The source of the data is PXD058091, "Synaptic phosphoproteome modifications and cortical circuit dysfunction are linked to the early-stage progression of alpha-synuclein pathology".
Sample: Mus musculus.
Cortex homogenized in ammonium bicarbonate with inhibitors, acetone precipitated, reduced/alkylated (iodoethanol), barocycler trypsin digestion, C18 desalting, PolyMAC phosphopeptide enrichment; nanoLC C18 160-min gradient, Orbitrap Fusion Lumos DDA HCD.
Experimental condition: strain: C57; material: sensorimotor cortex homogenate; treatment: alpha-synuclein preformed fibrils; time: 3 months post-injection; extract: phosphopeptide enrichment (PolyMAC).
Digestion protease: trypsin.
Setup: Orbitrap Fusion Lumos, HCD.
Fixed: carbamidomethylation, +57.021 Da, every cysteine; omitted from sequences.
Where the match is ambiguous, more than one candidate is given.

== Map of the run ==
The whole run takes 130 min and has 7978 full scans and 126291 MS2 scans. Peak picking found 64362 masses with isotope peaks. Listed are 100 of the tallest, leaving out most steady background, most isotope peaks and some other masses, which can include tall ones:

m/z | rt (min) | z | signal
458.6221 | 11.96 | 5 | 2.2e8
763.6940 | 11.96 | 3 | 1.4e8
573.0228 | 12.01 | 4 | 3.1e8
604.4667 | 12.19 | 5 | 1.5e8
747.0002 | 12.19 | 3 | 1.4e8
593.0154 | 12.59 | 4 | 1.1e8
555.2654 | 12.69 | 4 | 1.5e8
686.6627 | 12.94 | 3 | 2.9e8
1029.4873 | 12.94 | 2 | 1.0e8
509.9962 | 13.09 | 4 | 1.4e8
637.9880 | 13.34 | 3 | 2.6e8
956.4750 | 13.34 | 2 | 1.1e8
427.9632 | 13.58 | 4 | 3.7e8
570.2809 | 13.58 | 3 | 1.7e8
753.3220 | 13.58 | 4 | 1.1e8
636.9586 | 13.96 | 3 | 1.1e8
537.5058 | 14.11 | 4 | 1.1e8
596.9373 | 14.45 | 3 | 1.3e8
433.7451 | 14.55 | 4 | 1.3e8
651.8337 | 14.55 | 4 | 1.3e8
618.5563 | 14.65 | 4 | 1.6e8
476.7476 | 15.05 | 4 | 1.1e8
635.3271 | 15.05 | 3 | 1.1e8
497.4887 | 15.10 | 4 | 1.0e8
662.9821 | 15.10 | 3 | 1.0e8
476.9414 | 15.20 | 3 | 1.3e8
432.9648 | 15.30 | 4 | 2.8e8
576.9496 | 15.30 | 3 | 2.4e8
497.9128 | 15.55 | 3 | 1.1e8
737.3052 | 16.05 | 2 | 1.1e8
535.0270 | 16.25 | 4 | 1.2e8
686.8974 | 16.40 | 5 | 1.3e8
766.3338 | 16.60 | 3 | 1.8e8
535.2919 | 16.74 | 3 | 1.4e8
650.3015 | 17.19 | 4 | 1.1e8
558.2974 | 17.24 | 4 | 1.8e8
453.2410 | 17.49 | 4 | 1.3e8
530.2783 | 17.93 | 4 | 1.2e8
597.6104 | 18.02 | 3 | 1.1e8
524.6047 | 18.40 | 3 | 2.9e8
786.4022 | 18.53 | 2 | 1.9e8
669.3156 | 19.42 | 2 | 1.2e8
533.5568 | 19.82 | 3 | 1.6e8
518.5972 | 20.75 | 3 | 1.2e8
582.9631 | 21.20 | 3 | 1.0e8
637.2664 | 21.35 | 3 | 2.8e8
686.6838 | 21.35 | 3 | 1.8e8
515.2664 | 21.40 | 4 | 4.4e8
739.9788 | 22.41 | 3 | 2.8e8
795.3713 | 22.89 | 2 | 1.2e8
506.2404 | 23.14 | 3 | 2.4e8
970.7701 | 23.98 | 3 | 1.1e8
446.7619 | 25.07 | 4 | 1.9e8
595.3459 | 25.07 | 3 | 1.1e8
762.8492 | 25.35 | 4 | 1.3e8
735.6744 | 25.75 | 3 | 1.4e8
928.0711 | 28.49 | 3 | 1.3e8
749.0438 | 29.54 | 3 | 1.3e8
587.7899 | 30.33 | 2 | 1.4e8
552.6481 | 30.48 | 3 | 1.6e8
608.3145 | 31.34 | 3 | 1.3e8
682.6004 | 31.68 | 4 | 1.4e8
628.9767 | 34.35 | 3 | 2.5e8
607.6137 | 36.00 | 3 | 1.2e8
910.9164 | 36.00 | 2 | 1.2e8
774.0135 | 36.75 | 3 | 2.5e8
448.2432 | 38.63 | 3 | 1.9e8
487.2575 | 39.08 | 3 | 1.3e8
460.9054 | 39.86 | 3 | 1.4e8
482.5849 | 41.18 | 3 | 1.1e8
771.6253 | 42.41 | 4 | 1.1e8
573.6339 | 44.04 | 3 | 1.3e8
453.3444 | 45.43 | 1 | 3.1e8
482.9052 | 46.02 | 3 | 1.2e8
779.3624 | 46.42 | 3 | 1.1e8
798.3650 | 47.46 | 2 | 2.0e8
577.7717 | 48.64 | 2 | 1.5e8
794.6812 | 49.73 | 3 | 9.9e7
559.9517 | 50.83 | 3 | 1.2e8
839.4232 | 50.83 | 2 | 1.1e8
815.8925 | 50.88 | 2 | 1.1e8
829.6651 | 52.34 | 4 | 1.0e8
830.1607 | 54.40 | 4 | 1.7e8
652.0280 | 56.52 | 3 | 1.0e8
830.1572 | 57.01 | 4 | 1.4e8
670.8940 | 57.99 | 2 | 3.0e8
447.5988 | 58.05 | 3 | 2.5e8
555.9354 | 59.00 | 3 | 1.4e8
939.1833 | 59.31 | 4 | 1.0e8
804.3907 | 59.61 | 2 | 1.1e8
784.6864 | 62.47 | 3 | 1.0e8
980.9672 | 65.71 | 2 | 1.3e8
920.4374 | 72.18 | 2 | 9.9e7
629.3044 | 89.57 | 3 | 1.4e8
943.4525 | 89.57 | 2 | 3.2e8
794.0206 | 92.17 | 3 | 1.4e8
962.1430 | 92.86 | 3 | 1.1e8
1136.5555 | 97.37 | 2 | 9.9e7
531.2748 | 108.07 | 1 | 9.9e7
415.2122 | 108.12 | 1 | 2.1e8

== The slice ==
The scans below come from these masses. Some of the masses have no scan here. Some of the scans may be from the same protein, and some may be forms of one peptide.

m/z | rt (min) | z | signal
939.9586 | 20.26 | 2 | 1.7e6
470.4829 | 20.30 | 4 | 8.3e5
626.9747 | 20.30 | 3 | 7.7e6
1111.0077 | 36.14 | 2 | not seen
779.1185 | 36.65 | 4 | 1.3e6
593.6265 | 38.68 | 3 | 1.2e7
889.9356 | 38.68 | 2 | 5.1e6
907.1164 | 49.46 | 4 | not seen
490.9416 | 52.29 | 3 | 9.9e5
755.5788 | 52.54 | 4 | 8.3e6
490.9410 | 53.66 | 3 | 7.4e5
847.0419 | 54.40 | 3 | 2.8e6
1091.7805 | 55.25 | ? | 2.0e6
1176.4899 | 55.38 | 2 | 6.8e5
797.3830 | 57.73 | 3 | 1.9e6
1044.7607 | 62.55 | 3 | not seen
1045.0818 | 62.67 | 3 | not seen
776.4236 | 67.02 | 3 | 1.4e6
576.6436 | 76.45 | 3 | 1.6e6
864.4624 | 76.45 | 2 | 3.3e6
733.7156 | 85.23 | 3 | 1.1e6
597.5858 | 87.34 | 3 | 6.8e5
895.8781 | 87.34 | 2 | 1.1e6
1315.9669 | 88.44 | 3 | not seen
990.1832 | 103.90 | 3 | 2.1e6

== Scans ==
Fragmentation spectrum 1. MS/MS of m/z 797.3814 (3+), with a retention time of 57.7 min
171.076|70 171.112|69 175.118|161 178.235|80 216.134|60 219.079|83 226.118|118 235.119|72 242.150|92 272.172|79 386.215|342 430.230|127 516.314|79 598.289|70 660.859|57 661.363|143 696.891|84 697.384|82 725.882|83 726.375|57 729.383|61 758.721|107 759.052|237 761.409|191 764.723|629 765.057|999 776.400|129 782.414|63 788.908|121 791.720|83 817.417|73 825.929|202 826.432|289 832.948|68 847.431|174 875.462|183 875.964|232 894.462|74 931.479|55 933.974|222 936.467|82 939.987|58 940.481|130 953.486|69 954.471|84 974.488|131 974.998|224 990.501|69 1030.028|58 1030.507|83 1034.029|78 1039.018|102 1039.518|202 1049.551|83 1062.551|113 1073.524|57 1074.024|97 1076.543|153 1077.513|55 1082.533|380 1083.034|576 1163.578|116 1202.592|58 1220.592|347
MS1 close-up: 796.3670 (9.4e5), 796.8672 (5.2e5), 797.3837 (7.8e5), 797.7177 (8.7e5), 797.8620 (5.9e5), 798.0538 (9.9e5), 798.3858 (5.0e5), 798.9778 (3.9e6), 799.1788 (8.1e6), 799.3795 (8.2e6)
Marked peaks: 175.12 y1 +R, 272.17 y2 +P, 386.22 y3 +N, 598.29 y5 +PD, 953.49 y8 +AQR, 661.36 y12++, 696.89 y13++ +A, 761.41 y14++ +E, 825.93 y15++ +E, 875.46 y16++ +V, 939.99 y17++ +E, 216.13 b2 +KS, 936.47 y8-NH3, 1049.55 y9-NH3, 817.42 y15-NH3++, 931.48 y17-NH3++, 974.49 y18-H3PO4++, 1039.02 y19-H3PO4++, 1082.53 y20-H3PO4++, 764.72 precursor-H3PO4+++, 765.06 precursor-H3PO4+++ M+1, 826.43 y15++ M+1, 875.96 y16++ M+1, 940.48 y17++ M+1, 975.00 y18-H3PO4++ M+1, 1039.52 y19-H3PO4++ M+1, 1083.03 y20-H3PO4++ M+1
Peptide candidates:
#1 KSES[+79.9663]EVEEAAAIIAQRPDNPR (prob. 98%)
Protein: Drebrin (Dbn1, Q9QXS6)

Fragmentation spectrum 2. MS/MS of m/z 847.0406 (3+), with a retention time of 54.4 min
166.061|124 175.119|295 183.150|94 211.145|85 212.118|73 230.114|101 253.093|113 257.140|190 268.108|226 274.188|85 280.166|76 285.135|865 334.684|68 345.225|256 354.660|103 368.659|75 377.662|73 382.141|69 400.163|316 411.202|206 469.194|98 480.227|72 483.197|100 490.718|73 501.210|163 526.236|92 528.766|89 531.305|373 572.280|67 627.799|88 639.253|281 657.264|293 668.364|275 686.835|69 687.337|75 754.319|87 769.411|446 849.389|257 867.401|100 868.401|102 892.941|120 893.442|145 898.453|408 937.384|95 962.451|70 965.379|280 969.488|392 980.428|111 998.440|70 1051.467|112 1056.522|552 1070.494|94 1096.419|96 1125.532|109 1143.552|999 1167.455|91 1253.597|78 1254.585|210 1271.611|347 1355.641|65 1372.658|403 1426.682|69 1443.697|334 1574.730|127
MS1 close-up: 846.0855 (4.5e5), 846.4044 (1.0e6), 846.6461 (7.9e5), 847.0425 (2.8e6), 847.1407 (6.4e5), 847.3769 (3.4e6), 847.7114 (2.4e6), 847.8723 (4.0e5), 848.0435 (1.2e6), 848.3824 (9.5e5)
Marked peaks: 175.12 y1 +R, 274.19 y2 +V, 345.23 y3 +A, 531.31 y4 +W, 668.36 y5 +H, 334.68 y5++, 769.41 y6 +T, 898.45 y7 +E, 969.49 y8 +A, 1056.52 y9 +S, 528.77 y9++, 1143.55 y10 +S, 572.28 y10++, 1271.61 y11 +Q, 1372.66 y12 +T, 686.84 y12++, 1443.70 y13 +A, 1574.73 y14 +M, 892.94 y16++ +PL, 285.14 b2 +FH, 400.16 b3 +D, 501.21 b4 +T, 965.38 b8, 483.20 b8++, 1096.42 b9 +M, 1167.46 b10 +A, 1253.60 y11-H2O, 1254.59 y11-NH3, 627.80 y11-NH3++, 1355.64 y12-NH3, 1426.68 y13-NH3, 657.26 b6-H3PO4, 754.32 b7-H3PO4, 377.66 b7-H3PO4++, 867.40 b8-H3PO4, 998.44 b9-H3PO4, 257.14 a2, 937.38 a8, 183.15 internal PL-CO, 211.15 internal PL, 230.11 internal TQ, 253.09 internal HD, 687.34 y12++ M+1, 868.40 b8-H3PO4 M+1, 893.44 y16++ M+1
Peptide candidates:
#1 FHDTSS[+79.9663]PLMATQSSAETHWAVR (prob. 80%)
#2 FHDTS[+79.9663]SPLMATQSSAETHWAVR (prob. 20%)
The fragments leave the site open.
Protein: Epidermal growth factor receptor substrate 15-like 1 (Eps15l1, Q60902)

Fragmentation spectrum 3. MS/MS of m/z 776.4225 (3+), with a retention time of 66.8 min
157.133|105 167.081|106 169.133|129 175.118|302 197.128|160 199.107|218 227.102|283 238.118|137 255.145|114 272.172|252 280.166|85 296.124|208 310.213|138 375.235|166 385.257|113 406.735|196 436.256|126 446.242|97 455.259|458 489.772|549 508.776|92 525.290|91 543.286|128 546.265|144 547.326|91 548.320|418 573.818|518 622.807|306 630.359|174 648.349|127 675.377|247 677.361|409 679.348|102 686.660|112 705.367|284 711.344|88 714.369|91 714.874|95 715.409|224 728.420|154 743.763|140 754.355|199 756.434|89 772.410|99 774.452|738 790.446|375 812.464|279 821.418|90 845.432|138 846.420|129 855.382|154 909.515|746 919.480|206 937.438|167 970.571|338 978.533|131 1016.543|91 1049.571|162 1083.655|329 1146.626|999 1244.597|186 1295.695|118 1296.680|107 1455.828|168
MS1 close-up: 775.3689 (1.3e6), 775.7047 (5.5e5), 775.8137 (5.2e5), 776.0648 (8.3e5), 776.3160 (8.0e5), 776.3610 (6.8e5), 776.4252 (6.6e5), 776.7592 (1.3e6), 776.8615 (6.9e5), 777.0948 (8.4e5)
Marked peaks: 175.12 y1 +R, 375.24 y3 +SL, 715.41 y6 +PKD, 812.46 y7 +P, 406.74 y7++, 909.52 y8 +P, 455.26 y8++, 1244.60 y11 +PAS[+79.9663], 622.81 y11++, 679.35 y12++ +L, 547.33 b5, 675.38 b7 +GA, 774.45 b8 +V, 436.26 b9++ +P, 970.57 b10 +V, 1083.66 b11 +L, 978.53 y9-H3PO4, 489.77 y9-H3PO4++, 525.29 y10-H3PO4++, 1146.63 y11-H3PO4, 573.82 y11-H3PO4++, 630.36 y12-H3PO4++, 1455.83 y14-H3PO4, 728.42 y14-H3PO4++, 756.43 b8-H2O, 743.76 precursor-H3PO4+++, 169.13 internal VP-CO, 197.13 internal VP, 310.21 internal PVL
Peptide candidates:
#1 KTVFAGAVPVLPAS[+79.9663]PPPKDSLR (prob. 99%)
Protein: Epidermal growth factor receptor substrate 15-like 1 (Eps15l1, Q60902)

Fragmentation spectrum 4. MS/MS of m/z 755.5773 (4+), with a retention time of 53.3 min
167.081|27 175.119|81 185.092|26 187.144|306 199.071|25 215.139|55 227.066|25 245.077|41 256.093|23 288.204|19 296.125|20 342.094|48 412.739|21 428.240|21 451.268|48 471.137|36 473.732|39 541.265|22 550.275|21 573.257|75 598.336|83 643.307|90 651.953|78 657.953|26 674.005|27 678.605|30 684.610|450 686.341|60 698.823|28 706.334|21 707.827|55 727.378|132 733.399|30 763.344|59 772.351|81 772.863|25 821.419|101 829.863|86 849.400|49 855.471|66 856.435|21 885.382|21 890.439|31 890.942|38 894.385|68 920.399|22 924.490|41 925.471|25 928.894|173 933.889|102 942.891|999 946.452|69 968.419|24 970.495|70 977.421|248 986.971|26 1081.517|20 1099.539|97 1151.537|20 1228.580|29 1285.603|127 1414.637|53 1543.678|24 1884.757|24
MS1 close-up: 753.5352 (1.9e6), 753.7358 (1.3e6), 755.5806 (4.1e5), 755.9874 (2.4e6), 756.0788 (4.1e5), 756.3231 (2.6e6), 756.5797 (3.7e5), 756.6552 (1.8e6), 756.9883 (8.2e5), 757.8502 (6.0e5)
Marked peaks: 175.12 y1 +R, 573.26 y4 +TCH, 686.34 y5 +I, 849.40 y6 +Y, 946.45 y7 +P, 473.73 y7++, 821.42 y13++, 256.09 b3-H2O
Peptide candidates:
#1 ASDSGPSSSSSSSSS[+79.9663]PPRTPFPYITCHR (prob. 15%)
#2 AS[+79.9663]DSGPSSSSSSSSSPPRTPFPYITCHR (prob. 10%)
#3 ASDS[+79.9663]GPSSSSSSSSSPPRTPFPYITCHR (prob. 5%)
The fragments leave the site open.
Protein: Drebrin (Dbn1, Q9QXS6), if the peptide is right

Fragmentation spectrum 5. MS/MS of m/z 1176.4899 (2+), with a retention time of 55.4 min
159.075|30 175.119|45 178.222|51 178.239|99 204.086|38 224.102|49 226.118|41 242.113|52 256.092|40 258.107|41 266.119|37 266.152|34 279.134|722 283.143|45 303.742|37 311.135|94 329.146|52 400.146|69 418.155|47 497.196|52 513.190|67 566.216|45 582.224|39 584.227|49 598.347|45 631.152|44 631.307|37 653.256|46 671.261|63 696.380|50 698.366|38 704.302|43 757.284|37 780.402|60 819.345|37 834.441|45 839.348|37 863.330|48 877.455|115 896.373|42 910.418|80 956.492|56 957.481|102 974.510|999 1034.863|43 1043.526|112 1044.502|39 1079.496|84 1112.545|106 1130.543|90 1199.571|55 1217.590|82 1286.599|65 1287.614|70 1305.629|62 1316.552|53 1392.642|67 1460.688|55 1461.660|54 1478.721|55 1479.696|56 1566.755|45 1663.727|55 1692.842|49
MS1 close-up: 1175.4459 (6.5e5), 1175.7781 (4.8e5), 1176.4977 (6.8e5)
Marked peaks: 279.13 y2 +PY, 780.40 y6, 877.46 y7 +P, 974.51 y8 +P, 159.08 b2 +AS, 418.16 b5 +DSG, 863.33 b10, 956.49 y8-H2O, 957.48 y8-NH3, 1043.53 y9-H3PO4, 1130.54 y10-H3PO4, 1217.59 y11-H3PO4, 256.09 b3-H2O, 400.15 b5-H2O, 497.20 b6-H2O, 584.23 b7-H2O, 671.26 b8-H2O, 224.10 internal SGP-H2O, 242.11 internal SGP, 329.15 internal SGPS, 696.38 internal PPRTPF
Peptide candidates:
#1 ASDSGPSSSSSSSSS[+79.9663]PPRTPFPY (prob. 90%)
Protein: Drebrin (Dbn1, Q9QXS6)

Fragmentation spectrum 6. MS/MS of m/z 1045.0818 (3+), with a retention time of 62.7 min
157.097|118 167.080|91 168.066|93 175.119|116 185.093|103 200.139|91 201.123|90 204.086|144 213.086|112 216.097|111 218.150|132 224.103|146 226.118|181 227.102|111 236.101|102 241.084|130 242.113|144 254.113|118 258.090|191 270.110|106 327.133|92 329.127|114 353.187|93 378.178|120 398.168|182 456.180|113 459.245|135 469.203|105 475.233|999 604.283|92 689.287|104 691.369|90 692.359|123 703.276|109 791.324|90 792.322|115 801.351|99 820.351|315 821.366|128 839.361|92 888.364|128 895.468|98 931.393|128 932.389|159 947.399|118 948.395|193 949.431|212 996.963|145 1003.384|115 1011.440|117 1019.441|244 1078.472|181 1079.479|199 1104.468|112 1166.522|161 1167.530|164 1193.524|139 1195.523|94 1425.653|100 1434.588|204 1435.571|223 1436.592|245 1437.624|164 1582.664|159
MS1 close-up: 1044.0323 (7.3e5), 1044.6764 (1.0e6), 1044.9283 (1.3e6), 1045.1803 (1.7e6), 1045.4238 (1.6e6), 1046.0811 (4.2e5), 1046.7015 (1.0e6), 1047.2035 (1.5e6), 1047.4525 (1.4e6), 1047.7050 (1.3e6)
Marked peaks: 218.15 y2 +AK, 378.18 y3 +C, 475.23 y4 +P, 604.28 y5 +E, 820.35 y7 +SE, 948.40 y8 +Q, 1019.44 y9 +A, 1166.52 y10 +F, 200.14 y2-H2O, 201.12 y2-NH3, 931.39 y8-NH3, 270.11 b3-H2O, 398.17 b4-H2O, 469.20 b5-H2O, 329.13 internal PCA, 1167.53 y10 M+1
Peptide candidates:
#1 EGTQAS[+79.9663]EGYFSQSQEEEFAQSEEPCAK (prob. 25%)
#2 EGTQASEGYFS[+79.9663]QSQEEEFAQSEEPCAK (prob. 25%)
#3 EGTQASEGYFSQS[+79.9663]QEEEFAQSEEPCAK (prob. 20%)
#4 EGTQASEGY[+79.9663]FSQSQEEEFAQSEEPCAK (prob. 10%)
The fragments leave the site open.
Protein: Drebrin (Dbn1, Q9QXS6), if the peptide is right

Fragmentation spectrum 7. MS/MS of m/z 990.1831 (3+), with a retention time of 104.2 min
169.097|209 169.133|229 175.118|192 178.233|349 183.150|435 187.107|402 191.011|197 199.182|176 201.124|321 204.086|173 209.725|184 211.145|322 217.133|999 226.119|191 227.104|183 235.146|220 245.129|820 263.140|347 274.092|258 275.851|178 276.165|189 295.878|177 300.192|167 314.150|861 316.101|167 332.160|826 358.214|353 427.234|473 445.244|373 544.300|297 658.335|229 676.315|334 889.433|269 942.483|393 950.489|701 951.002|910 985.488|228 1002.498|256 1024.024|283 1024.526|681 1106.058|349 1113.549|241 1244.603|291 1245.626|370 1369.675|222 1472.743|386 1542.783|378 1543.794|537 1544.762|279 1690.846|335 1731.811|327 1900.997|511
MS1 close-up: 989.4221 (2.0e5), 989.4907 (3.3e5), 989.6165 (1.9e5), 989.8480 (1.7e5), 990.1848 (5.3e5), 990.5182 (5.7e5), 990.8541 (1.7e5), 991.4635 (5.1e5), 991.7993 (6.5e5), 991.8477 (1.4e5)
Marked peaks: 676.32 y6, 889.43 y8 +GR, 1245.63 y11 +N[+0.9840]QL, 1472.74 y13 +NL, 1543.79 y14 +A, 1690.85 y15 +F, 1901.00 y17 +PL, 951.00 y17++, 1024.53 y18++ +F, 1106.06 y19++ +Y, 985.49 y9-NH3, 1113.55 y10-NH3, 942.48 y17-NH3++, 187.11 a2, 300.19 internal SIV, 314.15 internal PFS-H2O, 332.16 internal PFS, 358.21 internal FPL, 445.24 internal PFSI
Peptide candidates:
#1 DVPFSIVYFPLFANLN[+0.9840]QLGRPSSEEK (prob. 75%)
#2 DVPFSIVYFPLFANLNQ[+0.9840]LGRPSSEEK (prob. 10%)
#3 DVPFSIVYFPLFAN[+0.9840]LNQLGRPSSEEK (prob. 5%)
The fragments leave the site open.
Protein: Mitochondrial glutamate carrier 1 (Slc25a22, Q9D6M3)

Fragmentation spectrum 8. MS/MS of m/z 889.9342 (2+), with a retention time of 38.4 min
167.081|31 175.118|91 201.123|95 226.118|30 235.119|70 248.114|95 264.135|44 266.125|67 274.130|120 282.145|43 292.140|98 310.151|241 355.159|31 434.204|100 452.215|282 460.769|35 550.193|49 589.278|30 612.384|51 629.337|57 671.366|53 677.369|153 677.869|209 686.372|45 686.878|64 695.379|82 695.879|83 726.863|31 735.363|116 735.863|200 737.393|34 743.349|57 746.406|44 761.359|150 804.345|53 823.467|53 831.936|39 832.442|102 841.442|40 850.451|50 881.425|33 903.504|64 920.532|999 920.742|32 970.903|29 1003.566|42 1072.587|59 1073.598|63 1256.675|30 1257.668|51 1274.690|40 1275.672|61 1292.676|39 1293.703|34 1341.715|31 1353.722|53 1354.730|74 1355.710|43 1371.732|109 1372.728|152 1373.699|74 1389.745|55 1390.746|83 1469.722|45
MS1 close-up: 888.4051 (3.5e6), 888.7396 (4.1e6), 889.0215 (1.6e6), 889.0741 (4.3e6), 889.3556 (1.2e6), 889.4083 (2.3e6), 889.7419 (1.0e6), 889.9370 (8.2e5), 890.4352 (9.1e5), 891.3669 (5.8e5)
Marked peaks: 175.12 y1 +R, 612.38 y5, 920.53 y8 +PPN, 460.77 y8++, 1469.72 y13, 735.36 y13++, 310.15 b3 +ATH, 903.50 y8-NH3, 1003.57 y9-H3PO4, 1274.69 y12-H3PO4, 1371.73 y13-H3PO4, 686.37 y13-H3PO4++, 292.14 b3-H2O, 761.36 b8-H3PO4, 881.43 precursor-NH3++, 264.14 internal PPS-H2O, 282.15 internal PPS, 550.19 internal PPSST[+79.9663], 686.88 y13-H3PO4++ M+1, 735.86 y13++ M+1, 1372.73 y13-H3PO4 M+1
Peptide candidates:
#1 ATHPPSST[+79.9663]PPNPLLNR (prob. 85%)
Protein: Voltage-dependent L-type calcium channel subunit beta-1 (Cacnb1, Q8R3Z5)

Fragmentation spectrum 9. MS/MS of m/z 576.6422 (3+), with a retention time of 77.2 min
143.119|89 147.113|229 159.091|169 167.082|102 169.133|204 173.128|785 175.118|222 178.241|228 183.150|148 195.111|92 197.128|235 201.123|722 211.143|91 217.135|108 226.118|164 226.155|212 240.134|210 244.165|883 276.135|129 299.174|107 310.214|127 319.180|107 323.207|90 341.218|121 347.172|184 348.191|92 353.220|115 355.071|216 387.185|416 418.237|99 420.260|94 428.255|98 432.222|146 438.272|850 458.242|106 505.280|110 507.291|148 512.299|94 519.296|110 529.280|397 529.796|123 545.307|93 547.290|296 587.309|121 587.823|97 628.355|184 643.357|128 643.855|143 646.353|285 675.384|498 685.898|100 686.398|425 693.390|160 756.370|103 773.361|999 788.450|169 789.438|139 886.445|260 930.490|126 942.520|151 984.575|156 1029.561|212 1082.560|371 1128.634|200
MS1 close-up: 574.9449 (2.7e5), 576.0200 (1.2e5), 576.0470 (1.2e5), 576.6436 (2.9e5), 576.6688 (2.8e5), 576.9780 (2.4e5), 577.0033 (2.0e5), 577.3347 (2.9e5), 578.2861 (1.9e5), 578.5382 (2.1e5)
Marked peaks: 147.11 y1 +K, 244.17 y2 +P, 341.22 y3 +P, 438.27 y4 +P, 773.36 y7 +PAS[+79.9663], 387.19 y7++, 886.45 y8 +L, 1082.56 y10 +PV, 201.12 b2 +TV, 348.19 b3 +F, 547.29 b6 +AGA, 646.35 b7 +V, 226.16 y2-H2O, 323.21 y3-H2O, 420.26 y4-H2O, 507.29 y5-H3PO4, 675.38 y7-H3PO4, 984.58 y10-H3PO4, 458.24 b5-H2O, 529.28 b6-H2O, 173.13 a2, 519.30 a6, 169.13 internal VP-CO, 183.15 internal LP-CO, 195.11 internal PP, 197.13 internal VP, 211.14 internal LP, 276.14 internal FAG, 310.21 internal PVL, 347.17 internal FAGA
Peptide candidates:
#1 TVFAGAVPVLPAS[+79.9663]PPPK (prob. 99%)
Protein: Epidermal growth factor receptor substrate 15-like 1 (Eps15l1, Q60902)

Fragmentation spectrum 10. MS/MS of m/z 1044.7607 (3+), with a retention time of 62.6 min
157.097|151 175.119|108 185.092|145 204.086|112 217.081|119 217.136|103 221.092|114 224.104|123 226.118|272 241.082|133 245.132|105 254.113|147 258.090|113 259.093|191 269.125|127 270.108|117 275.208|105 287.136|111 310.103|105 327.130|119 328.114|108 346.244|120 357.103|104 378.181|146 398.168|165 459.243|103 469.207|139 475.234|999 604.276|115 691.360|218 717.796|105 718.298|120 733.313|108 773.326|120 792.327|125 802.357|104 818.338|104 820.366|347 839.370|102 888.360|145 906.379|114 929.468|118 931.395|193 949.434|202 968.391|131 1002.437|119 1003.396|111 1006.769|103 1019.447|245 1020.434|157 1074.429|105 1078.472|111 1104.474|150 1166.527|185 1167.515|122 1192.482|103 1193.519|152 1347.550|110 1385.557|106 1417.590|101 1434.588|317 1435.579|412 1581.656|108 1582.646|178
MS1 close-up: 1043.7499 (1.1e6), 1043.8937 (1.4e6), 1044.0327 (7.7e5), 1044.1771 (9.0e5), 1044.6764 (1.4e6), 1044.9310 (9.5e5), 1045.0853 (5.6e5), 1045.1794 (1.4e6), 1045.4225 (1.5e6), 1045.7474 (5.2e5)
Marked peaks: 378.18 y3 +CAK, 475.23 y4 +P, 604.28 y5 +E, 733.31 y6 +E, 1019.45 y9 +AQS, 1166.53 y10 +F, 287.14 b3 +GTQ, 269.13 b3-H2O, 270.11 b3-NH3, 398.17 b4-NH3, 469.21 b5-NH3
Peptide candidates:
#1 GTQQASEGY[+79.9663]FSQSQEEEFAQSEEPCAK (prob. 25%)
#2 GTQQAS[+79.9663]EGYFSQSQEEEFAQSEEPCAK (prob. 20%)
#3 GTQQASEGYFS[+79.9663]QSQEEEFAQSEEPCAK (prob. 20%)
#4 GTQQASEGYFSQS[+79.9663]QEEEFAQSEEPCAK (prob. 20%)
The fragments leave the site open.
Protein: a variant or close relative of Drebrin (Dbn1, Q9QXS6)

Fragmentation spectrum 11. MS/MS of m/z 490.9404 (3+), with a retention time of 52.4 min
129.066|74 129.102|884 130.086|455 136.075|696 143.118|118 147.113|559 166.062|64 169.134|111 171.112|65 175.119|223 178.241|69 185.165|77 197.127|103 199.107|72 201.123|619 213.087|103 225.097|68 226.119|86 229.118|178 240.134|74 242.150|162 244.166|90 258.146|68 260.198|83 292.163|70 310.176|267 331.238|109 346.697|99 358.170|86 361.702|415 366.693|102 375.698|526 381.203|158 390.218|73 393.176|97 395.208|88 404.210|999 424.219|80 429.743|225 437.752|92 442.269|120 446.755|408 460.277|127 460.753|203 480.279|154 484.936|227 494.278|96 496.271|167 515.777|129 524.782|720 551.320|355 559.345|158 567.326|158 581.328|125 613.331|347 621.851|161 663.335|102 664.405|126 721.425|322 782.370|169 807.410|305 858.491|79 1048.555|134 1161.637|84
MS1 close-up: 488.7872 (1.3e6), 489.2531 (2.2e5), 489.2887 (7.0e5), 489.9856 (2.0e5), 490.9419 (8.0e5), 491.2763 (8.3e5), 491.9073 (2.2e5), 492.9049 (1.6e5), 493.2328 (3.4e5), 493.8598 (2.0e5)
Marked peaks: 147.11 y1 +K, 310.18 y2 +Y, 480.28 y4 +GL, 551.32 y5 +A, 664.41 y6 +I, 721.43 y7 +G, 858.49 y8 +H, 429.74 y8++, 621.85 y11++ +LRN[+0.9840], 229.12 b2 +DL, 613.33 b5 +LRN[+0.9840], 375.70 b6++ +H, 807.41 b7 +G, 404.21 b7++, 460.75 b8++ +I, 496.27 b9++ +A, 1048.56 b10 +G, 524.78 b10++, 1161.64 b11 +L, 581.33 b11++, 129.10 y1-H2O, 130.09 y1-NH3, 292.16 y2-H2O, 366.69 b6-H2O++, 395.21 b7-H2O++, 515.78 b10-H2O++, 201.12 a2, 484.94 precursor-H2O+++, 129.07 internal AG, 143.12 internal GI-CO, 171.11 internal GI, 242.15 internal GIA, 136.08 imm Y
Peptide candidates:
#1 DLLRN[+0.9840]HGIAGLYK (prob. 98%)
Protein: Mitochondrial glutamate carrier 1 (Slc25a22, Q9D6M3)

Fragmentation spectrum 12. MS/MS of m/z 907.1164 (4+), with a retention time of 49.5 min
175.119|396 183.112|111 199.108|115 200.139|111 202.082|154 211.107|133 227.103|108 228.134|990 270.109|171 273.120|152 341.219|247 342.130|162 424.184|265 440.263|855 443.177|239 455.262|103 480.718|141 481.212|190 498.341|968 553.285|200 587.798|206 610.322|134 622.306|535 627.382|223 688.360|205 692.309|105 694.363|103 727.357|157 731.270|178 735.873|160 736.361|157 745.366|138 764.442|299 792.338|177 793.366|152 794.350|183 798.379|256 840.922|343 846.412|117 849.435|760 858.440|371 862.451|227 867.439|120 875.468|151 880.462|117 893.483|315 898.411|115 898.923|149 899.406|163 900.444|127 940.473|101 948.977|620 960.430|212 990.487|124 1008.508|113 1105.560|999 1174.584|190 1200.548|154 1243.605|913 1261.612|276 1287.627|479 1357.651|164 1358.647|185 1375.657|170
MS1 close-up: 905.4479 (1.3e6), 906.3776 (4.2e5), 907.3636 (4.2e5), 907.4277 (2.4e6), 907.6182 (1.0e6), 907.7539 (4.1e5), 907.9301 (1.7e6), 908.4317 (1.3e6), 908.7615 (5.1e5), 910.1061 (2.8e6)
Marked peaks: 175.12 y1 +R, 440.26 y4 +PPA, 792.34 y8, 960.43 y10 +PA, 480.72 y10++, 692.31 y15++, 202.08 b2 +NS, 273.12 b3 +A, 694.36 y8-H3PO4, 862.45 y10-H3PO4
Peptide candidates:
#1 NSAYTEPGDSCVDMETDPSEGPGPGDPAGGGT[+79.9663]PPAR (prob. 60%)
Protein: Voltage-dependent L-type calcium channel subunit beta-1 (Cacnb1, Q8R3Z5), if the peptide is right

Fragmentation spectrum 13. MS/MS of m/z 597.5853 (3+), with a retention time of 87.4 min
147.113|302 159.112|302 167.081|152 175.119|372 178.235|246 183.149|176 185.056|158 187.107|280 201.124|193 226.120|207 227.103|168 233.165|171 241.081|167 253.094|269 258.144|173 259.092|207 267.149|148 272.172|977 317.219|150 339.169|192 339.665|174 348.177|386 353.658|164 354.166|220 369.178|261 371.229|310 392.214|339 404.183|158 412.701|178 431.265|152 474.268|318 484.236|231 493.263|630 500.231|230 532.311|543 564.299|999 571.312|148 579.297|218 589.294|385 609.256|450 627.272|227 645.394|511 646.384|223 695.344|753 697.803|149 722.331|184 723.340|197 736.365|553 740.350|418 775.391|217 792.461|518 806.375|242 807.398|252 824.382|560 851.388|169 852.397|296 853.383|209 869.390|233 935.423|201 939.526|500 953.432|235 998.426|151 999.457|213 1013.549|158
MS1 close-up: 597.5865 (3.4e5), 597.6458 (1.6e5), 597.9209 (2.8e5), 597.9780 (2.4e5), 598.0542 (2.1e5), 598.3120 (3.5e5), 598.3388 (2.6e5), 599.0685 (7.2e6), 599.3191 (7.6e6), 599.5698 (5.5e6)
Marked peaks: 147.11 y1 +K, 392.21 y4 +SSA, 493.26 y5 +T, 564.30 y6 +A, 695.34 y7 +M, 348.18 y7++, 824.38 y8 +E, 412.70 y8++, 953.43 y9 +E, 259.09 b2 +EE, 201.12 y2-NH3, 339.17 y7-H2O++, 339.67 y7-NH3++, 806.38 y8-H2O, 404.18 y8-NH3++, 935.42 y9-H2O, 241.08 b2-H2O, 354.17 b3-H2O, 627.27 b6-H3PO4, 740.35 b7-H3PO4, 869.39 b8-H3PO4, 998.43 b9-H3PO4
Peptide candidates:
#1 EELAS[+79.9663]DLEEMATSSAK (prob. 99%)
Protein: Nucleolar protein 56 (Nop56, Q9D6Z1)
Probable co-eluting peptide: DHKDNLEFFLTNLGK, 3+, precursor 597.64. Ions: 253.09 b2, 317.22 y3, 431.27 y4, 532.31 y5, 645.39 y6, 723.34 b6, 792.46 y7, 939.53 y8, 999.46 b8

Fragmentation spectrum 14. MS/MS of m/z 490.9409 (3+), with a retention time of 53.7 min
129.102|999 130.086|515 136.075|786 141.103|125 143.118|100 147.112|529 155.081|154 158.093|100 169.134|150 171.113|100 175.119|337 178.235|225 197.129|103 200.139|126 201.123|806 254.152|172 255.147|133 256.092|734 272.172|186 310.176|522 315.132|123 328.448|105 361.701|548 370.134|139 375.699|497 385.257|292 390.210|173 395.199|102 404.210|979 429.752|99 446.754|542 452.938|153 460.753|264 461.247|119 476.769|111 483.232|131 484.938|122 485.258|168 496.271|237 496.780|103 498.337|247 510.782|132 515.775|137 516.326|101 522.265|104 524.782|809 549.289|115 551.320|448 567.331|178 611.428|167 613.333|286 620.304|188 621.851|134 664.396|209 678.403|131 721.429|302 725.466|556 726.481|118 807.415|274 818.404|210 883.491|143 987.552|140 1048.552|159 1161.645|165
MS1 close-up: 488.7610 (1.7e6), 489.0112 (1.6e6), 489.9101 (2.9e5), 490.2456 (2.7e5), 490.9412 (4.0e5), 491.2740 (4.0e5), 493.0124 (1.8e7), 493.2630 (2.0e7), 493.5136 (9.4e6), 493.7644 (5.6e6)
The same precursor as scan 11. The peaks in common include scan 11's b11, y1, y2, y5, y6, y7, y8++ and y11++.
Marked peaks: 147.11 y1 +K, 310.18 y2 +Y, 551.32 y5 +AGL, 664.40 y6 +I, 721.43 y7 +G, 429.75 y8++ +H, 621.85 y11++ +LRN[+0.9840], 678.40 y12++ +L, 613.33 b5, 375.70 b6++ +H, 807.42 b7 +G, 404.21 b7++, 460.75 b8++ +I, 496.27 b9++ +A, 1048.55 b10 +G, 524.78 b10++, 1161.65 b11 +L, 129.10 y1-H2O, 130.09 y1-NH3, 395.20 b7-H2O++, 515.78 b10-H2O++, 201.12 a2, 484.94 precursor-H2O+++, 485.26 precursor-NH3+++, 143.12 internal GI-CO, 171.11 internal GI, 136.08 imm Y
Peptide candidates:
#1 DLLRN[+0.9840]HGIAGLYK (prob. 95%)
Protein: Mitochondrial glutamate carrier 1 (Slc25a22, Q9D6M3)

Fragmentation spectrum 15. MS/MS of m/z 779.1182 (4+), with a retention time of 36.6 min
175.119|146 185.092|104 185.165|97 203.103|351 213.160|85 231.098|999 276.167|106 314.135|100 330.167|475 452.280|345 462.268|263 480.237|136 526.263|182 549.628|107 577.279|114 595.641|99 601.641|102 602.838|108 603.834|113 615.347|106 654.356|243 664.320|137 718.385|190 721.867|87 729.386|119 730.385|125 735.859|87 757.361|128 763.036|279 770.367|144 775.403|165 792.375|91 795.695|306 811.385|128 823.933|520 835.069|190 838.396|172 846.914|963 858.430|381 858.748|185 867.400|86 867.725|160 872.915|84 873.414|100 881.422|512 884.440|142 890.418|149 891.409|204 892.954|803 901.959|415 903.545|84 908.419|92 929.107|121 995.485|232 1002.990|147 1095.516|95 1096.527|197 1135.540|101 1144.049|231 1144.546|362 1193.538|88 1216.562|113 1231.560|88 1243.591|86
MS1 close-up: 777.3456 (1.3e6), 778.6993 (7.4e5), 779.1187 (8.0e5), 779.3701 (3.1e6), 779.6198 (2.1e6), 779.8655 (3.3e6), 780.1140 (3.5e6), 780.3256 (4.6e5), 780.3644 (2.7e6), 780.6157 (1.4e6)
Marked peaks: 175.12 y1 +R, 462.27 y4 +SLS, 664.32 y6 +SD, 846.91 y15++, 795.70 y21+++, 867.40 y24+++ +AGS, 231.10 b2 +TE, 330.17 b3 +V, 729.39 b8, 838.40 y15-NH3++, 881.42 y16-H3PO4++, 1095.52 y20-H3PO4++, 1144.05 y21-H3PO4++, 1216.56 b23-H2O++, 203.10 a2, 526.26 internal PGENK, 1144.55 y21-H3PO4++ M+1
Peptide candidates:
#1 TEVLAAGSPGENKS[+79.9663]PPRPCGLNHSDSLSR (prob. 85%)
Protein: Metal transporter CNNM2 (Cnnm2, Q3TWN3)
Probable co-eluting peptide: SPEFTHENPLETR, 2+, precursor 778.87. Ions: 185.09 b2, 276.17 y2, 314.14 b3, 615.35 y5, 858.43 y7, 995.49 y8

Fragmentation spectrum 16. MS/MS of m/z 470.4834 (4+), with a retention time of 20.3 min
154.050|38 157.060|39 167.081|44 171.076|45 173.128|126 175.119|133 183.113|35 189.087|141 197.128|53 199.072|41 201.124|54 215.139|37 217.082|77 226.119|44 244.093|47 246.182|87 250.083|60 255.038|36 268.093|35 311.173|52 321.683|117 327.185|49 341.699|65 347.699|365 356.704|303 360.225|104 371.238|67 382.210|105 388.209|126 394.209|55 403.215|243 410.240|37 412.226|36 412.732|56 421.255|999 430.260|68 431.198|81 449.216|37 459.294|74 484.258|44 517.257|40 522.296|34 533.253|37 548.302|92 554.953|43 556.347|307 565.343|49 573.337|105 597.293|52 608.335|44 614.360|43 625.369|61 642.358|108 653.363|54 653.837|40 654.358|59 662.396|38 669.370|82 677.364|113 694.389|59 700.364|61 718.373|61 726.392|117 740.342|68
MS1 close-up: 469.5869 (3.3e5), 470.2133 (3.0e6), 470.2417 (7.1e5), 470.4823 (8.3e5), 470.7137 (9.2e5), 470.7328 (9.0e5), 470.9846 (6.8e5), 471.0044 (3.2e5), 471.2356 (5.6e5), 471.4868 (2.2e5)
Marked peaks: 175.12 y1 +R, 371.24 y3 +PV, 533.25 y8++, 597.29 y9++ +K, 653.84 y10++ +I, 517.26 y12+++ +NE, 554.95 y13+++ +L, 217.08 b2 +SE, 484.26 y8-H3PO4++, 548.30 y9-H3PO4++, 669.37 y11-H3PO4++, 726.39 y12-H3PO4++, 199.07 b2-H2O, 189.09 a2
Peptide candidates:
#1 SELNEIKENQRS[+79.9663]PVR (prob. 99%)
Protein: Peptidyl-prolyl cis-trans isomerase G (Ppig, A2AR02)

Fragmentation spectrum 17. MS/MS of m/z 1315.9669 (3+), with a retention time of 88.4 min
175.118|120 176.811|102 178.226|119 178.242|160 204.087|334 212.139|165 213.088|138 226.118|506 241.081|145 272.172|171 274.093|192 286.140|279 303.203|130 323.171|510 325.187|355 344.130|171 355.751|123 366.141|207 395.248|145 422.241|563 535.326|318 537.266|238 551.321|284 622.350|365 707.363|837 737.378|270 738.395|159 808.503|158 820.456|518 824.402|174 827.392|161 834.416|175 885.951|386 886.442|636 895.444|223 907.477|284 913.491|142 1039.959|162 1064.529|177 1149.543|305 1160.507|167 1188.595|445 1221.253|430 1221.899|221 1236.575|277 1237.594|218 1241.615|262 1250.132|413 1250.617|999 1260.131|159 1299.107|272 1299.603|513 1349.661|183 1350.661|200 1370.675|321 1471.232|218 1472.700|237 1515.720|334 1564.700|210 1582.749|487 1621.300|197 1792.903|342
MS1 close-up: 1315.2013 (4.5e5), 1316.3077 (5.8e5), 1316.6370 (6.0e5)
Marked peaks: 303.20 y3 +GVK, 551.32 y5 +FT, 737.38 y7 +GE, 824.40 y8 +S, 895.44 y9 +A, 1370.68 y14, 1582.75 y16 +PD, 1792.90 y18 +PI, 1299.11 y25++, 286.14 b3 +GID, 707.36 b7, 820.46 b8 +L, 907.48 b9 +S, 1250.62 b12 +PDM, 1349.66 b13 +V, 1149.54 y22-H2O++, 1250.13 y25-H3PO4++, 1471.23 y29-H3PO4++, 323.17 internal PPQ, 325.19 internal PQV, 422.24 internal PPQV, 622.35 internal PPQVLS, 1299.60 y25++ M+1, 1350.66 b13 M+1
Peptide candidates:
#1 GIDPPQVLSPDMVPPSERGT[+79.9663]PIPDSSSTLASGEFTGVK (prob. 55%)
#2 GIDPPQVLSPDMVPPS[+79.9663]ERGTPIPDSSSTLASGEFTGVK (prob. 30%)
The fragments leave the site open.
Protein: Epidermal growth factor receptor substrate 15-like 1 (Eps15l1, Q60902)

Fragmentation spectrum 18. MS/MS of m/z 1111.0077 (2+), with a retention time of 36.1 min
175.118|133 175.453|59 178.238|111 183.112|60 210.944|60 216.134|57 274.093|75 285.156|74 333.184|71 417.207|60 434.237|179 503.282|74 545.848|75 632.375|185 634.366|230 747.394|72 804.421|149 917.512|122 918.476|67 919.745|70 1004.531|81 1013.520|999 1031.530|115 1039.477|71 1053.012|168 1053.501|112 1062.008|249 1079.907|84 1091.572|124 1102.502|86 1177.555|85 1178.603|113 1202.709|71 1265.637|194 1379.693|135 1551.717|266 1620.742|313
Marked peaks: 175.12 y1 +R, 333.18 y3 +GT, 434.24 y4 +T, 632.38 y6 +VV, 747.39 y7 +D, 804.42 y8 +G, 917.51 y9 +L, 1004.53 y10 +S, 1091.57 y11 +S, 1178.60 y12 +S, 1265.64 y13 +S, 1379.69 y14 +N, 1551.72 y16 +GD, 503.28 b5, 417.21 y4-NH3, 1620.74 y17-H3PO4, 183.11 b2-H2O, 1062.01 precursor-H3PO4++, 1102.50 precursor-NH3++, 216.13 internal SK
Peptide candidates:
#1 LSSSKS[+79.9663]GDNSSSSLGDVVTGTR (prob. 85%)
#2 LS[+79.9663]SSKSGDNSSSSLGDVVTGTR (prob. 5%)
The fragments leave the site open.
Protein: Voltage-dependent L-type calcium channel subunit beta-1 (Cacnb1, Q8R3Z5)

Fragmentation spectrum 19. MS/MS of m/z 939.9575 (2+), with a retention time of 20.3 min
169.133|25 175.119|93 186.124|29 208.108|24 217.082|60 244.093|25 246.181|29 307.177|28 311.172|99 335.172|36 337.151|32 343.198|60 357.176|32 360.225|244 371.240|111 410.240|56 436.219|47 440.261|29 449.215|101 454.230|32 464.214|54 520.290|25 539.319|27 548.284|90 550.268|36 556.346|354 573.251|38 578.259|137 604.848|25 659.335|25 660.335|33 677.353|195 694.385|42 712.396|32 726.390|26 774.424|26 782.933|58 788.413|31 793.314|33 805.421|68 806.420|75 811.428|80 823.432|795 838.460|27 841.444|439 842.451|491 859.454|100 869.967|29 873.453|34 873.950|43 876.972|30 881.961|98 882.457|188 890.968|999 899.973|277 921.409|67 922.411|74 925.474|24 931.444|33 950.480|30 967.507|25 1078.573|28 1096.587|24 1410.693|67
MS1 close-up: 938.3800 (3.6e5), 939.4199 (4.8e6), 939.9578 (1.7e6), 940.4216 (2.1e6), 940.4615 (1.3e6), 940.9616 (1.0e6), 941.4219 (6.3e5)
Same neutral mass as scan 16, at another charge and at about the same time. Recurring here: that scan's b2, y1 and y3.
Marked peaks: 175.12 y1 +R, 371.24 y3 +PV, 217.08 b2 +SE, 573.25 b5 +LNE, 440.26 y4-H3PO4, 838.46 y7-H3PO4, 967.51 y8-H3PO4, 604.85 y10-H3PO4++, 726.39 y12-H3PO4++, 782.93 y13-H3PO4++, 925.47 b8-H2O, 1410.69 b12-H3PO4, 890.97 precursor-H3PO4++, 931.44 precursor-NH3++, 357.18 internal ELN
Peptide candidates:
#1 SELNEIKENQRS[+79.9663]PVR (prob. 99%)
Protein: Peptidyl-prolyl cis-trans isomerase G (Ppig, A2AR02)

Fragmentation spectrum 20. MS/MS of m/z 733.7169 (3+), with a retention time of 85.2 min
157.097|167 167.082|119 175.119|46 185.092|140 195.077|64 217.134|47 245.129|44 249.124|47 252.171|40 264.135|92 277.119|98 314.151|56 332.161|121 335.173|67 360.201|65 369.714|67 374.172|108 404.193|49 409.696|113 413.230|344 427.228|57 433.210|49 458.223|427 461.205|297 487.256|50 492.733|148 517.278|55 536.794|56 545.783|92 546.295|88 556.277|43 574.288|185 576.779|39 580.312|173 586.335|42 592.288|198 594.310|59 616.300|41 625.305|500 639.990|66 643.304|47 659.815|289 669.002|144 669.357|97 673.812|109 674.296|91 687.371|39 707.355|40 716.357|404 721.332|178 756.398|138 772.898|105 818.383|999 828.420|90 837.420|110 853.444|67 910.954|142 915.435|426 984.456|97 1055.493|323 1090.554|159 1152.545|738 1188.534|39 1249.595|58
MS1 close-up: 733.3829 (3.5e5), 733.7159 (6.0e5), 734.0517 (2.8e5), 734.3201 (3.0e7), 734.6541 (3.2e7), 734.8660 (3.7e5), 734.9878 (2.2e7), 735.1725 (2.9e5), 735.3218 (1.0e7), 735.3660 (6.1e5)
Marked peaks: 175.12 y1 +R, 360.20 y3 +AN, 1055.49 y10, 1152.55 y11 +P, 576.78 y11++, 1249.60 y12 +P, 625.31 y12++, 721.33 y7-NH3, 818.38 y8-NH3, 409.70 y8-NH3++, 616.30 y12-H2O++
Peptide candidates:
#1 LQEGALPQLPPGYPPHSGANR (prob. 30%)
Protein: Histidine-rich glycoprotein (Hrg, Q9ESB3), if the peptide is right

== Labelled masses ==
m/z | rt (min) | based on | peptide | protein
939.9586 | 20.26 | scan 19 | SELNEIKENQRS[+79.9663]PVR | Ppig
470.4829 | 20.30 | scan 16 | SELNEIKENQRS[+79.9663]PVR | Ppig
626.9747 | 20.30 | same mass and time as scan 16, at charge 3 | SELNEIKENQRS[+79.9663]PVR | Ppig
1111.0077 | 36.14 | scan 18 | LSSSKS[+79.9663]GDNSSSSLGDVVTGTR (site uncertain) | Cacnb1
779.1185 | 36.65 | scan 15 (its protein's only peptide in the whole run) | TEVLAAGSPGENKS[+79.9663]PPRPCGLNHSDSLSR | Cnnm2 (rests on one peptide)
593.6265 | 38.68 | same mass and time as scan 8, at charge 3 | ATHPPSST[+79.9663]PPNPLLNR | Cacnb1
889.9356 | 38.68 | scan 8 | ATHPPSST[+79.9663]PPNPLLNR | Cacnb1
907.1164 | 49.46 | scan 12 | NSAYTEPGDSCVDMETDPSEGPGPGDPAGGGT[+79.9663]PPAR (uncertain) | Cacnb1, if the peptide is right
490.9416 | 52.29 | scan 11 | DLLRN[+0.9840]HGIAGLYK | Slc25a22
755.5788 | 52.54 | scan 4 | ASDSGPSSSSSSSSS[+79.9663]PPRTPFPYITCHR (only a guess) | Dbn1, if the peptide is right
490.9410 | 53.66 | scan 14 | DLLRN[+0.9840]HGIAGLYK | Slc25a22
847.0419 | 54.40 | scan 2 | FHDTSS[+79.9663]PLMATQSSAETHWAVR (site uncertain) | Eps15l1
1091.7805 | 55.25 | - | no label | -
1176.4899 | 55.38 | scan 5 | ASDSGPSSSSSSSSS[+79.9663]PPRTPFPY | Dbn1
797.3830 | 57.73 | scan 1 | KSES[+79.9663]EVEEAAAIIAQRPDNPR | Dbn1
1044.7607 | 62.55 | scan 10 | GTQQASEGY[+79.9663]FSQSQEEEFAQSEEPCAK (site uncertain) | a variant or close relative of Dbn1
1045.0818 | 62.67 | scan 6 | EGTQAS[+79.9663]EGYFSQSQEEEFAQSEEPCAK (only a guess) | Dbn1, if the peptide is right
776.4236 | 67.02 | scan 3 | KTVFAGAVPVLPAS[+79.9663]PPPKDSLR | Eps15l1
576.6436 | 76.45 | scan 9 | TVFAGAVPVLPAS[+79.9663]PPPK | Eps15l1
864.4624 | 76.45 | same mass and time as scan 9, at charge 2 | TVFAGAVPVLPAS[+79.9663]PPPK | Eps15l1
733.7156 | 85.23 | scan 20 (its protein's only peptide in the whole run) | LQEGALPQLPPGYPPHSGANR (only a guess) | Hrg, if the peptide is right (rests on one peptide)
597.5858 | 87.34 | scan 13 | EELAS[+79.9663]DLEEMATSSAK | Nop56
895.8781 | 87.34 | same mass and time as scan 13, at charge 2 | EELAS[+79.9663]DLEEMATSSAK | Nop56
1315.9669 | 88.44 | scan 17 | GIDPPQVLSPDMVPPSERGT[+79.9663]PIPDSSSTLASGEFTGVK (site uncertain) | Eps15l1
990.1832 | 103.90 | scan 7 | DVPFSIVYFPLFANLN[+0.9840]QLGRPSSEEK (site uncertain) | Slc25a22

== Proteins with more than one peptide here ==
- Scans 1, 5 and 10: 3 peptides of Drebrin (Dbn1, Q9QXS6) or of its close relatives. Scans 4 and 6 may belong here too.
- Scans 2, 3, 9 and 17: 4 peptides of Epidermal growth factor receptor substrate 15-like 1 (Eps15l1, Q60902). These scans cover residues 103-124, 216-237 and 345-382 of its 907 residues.
- Scans 7, 11 and 14: 2 peptides of Mitochondrial glutamate carrier 1 (Slc25a22, Q9D6M3). These scans cover residues 176-188 and 197-222 of its 323 residues.
- Scans 8 and 18: 2 peptides of Voltage-dependent L-type calcium channel subunit beta-1 (Cacnb1, Q8R3Z5). These scans cover residues 181-202 and 411-426 of its 597 residues. Scan 12 may belong here too.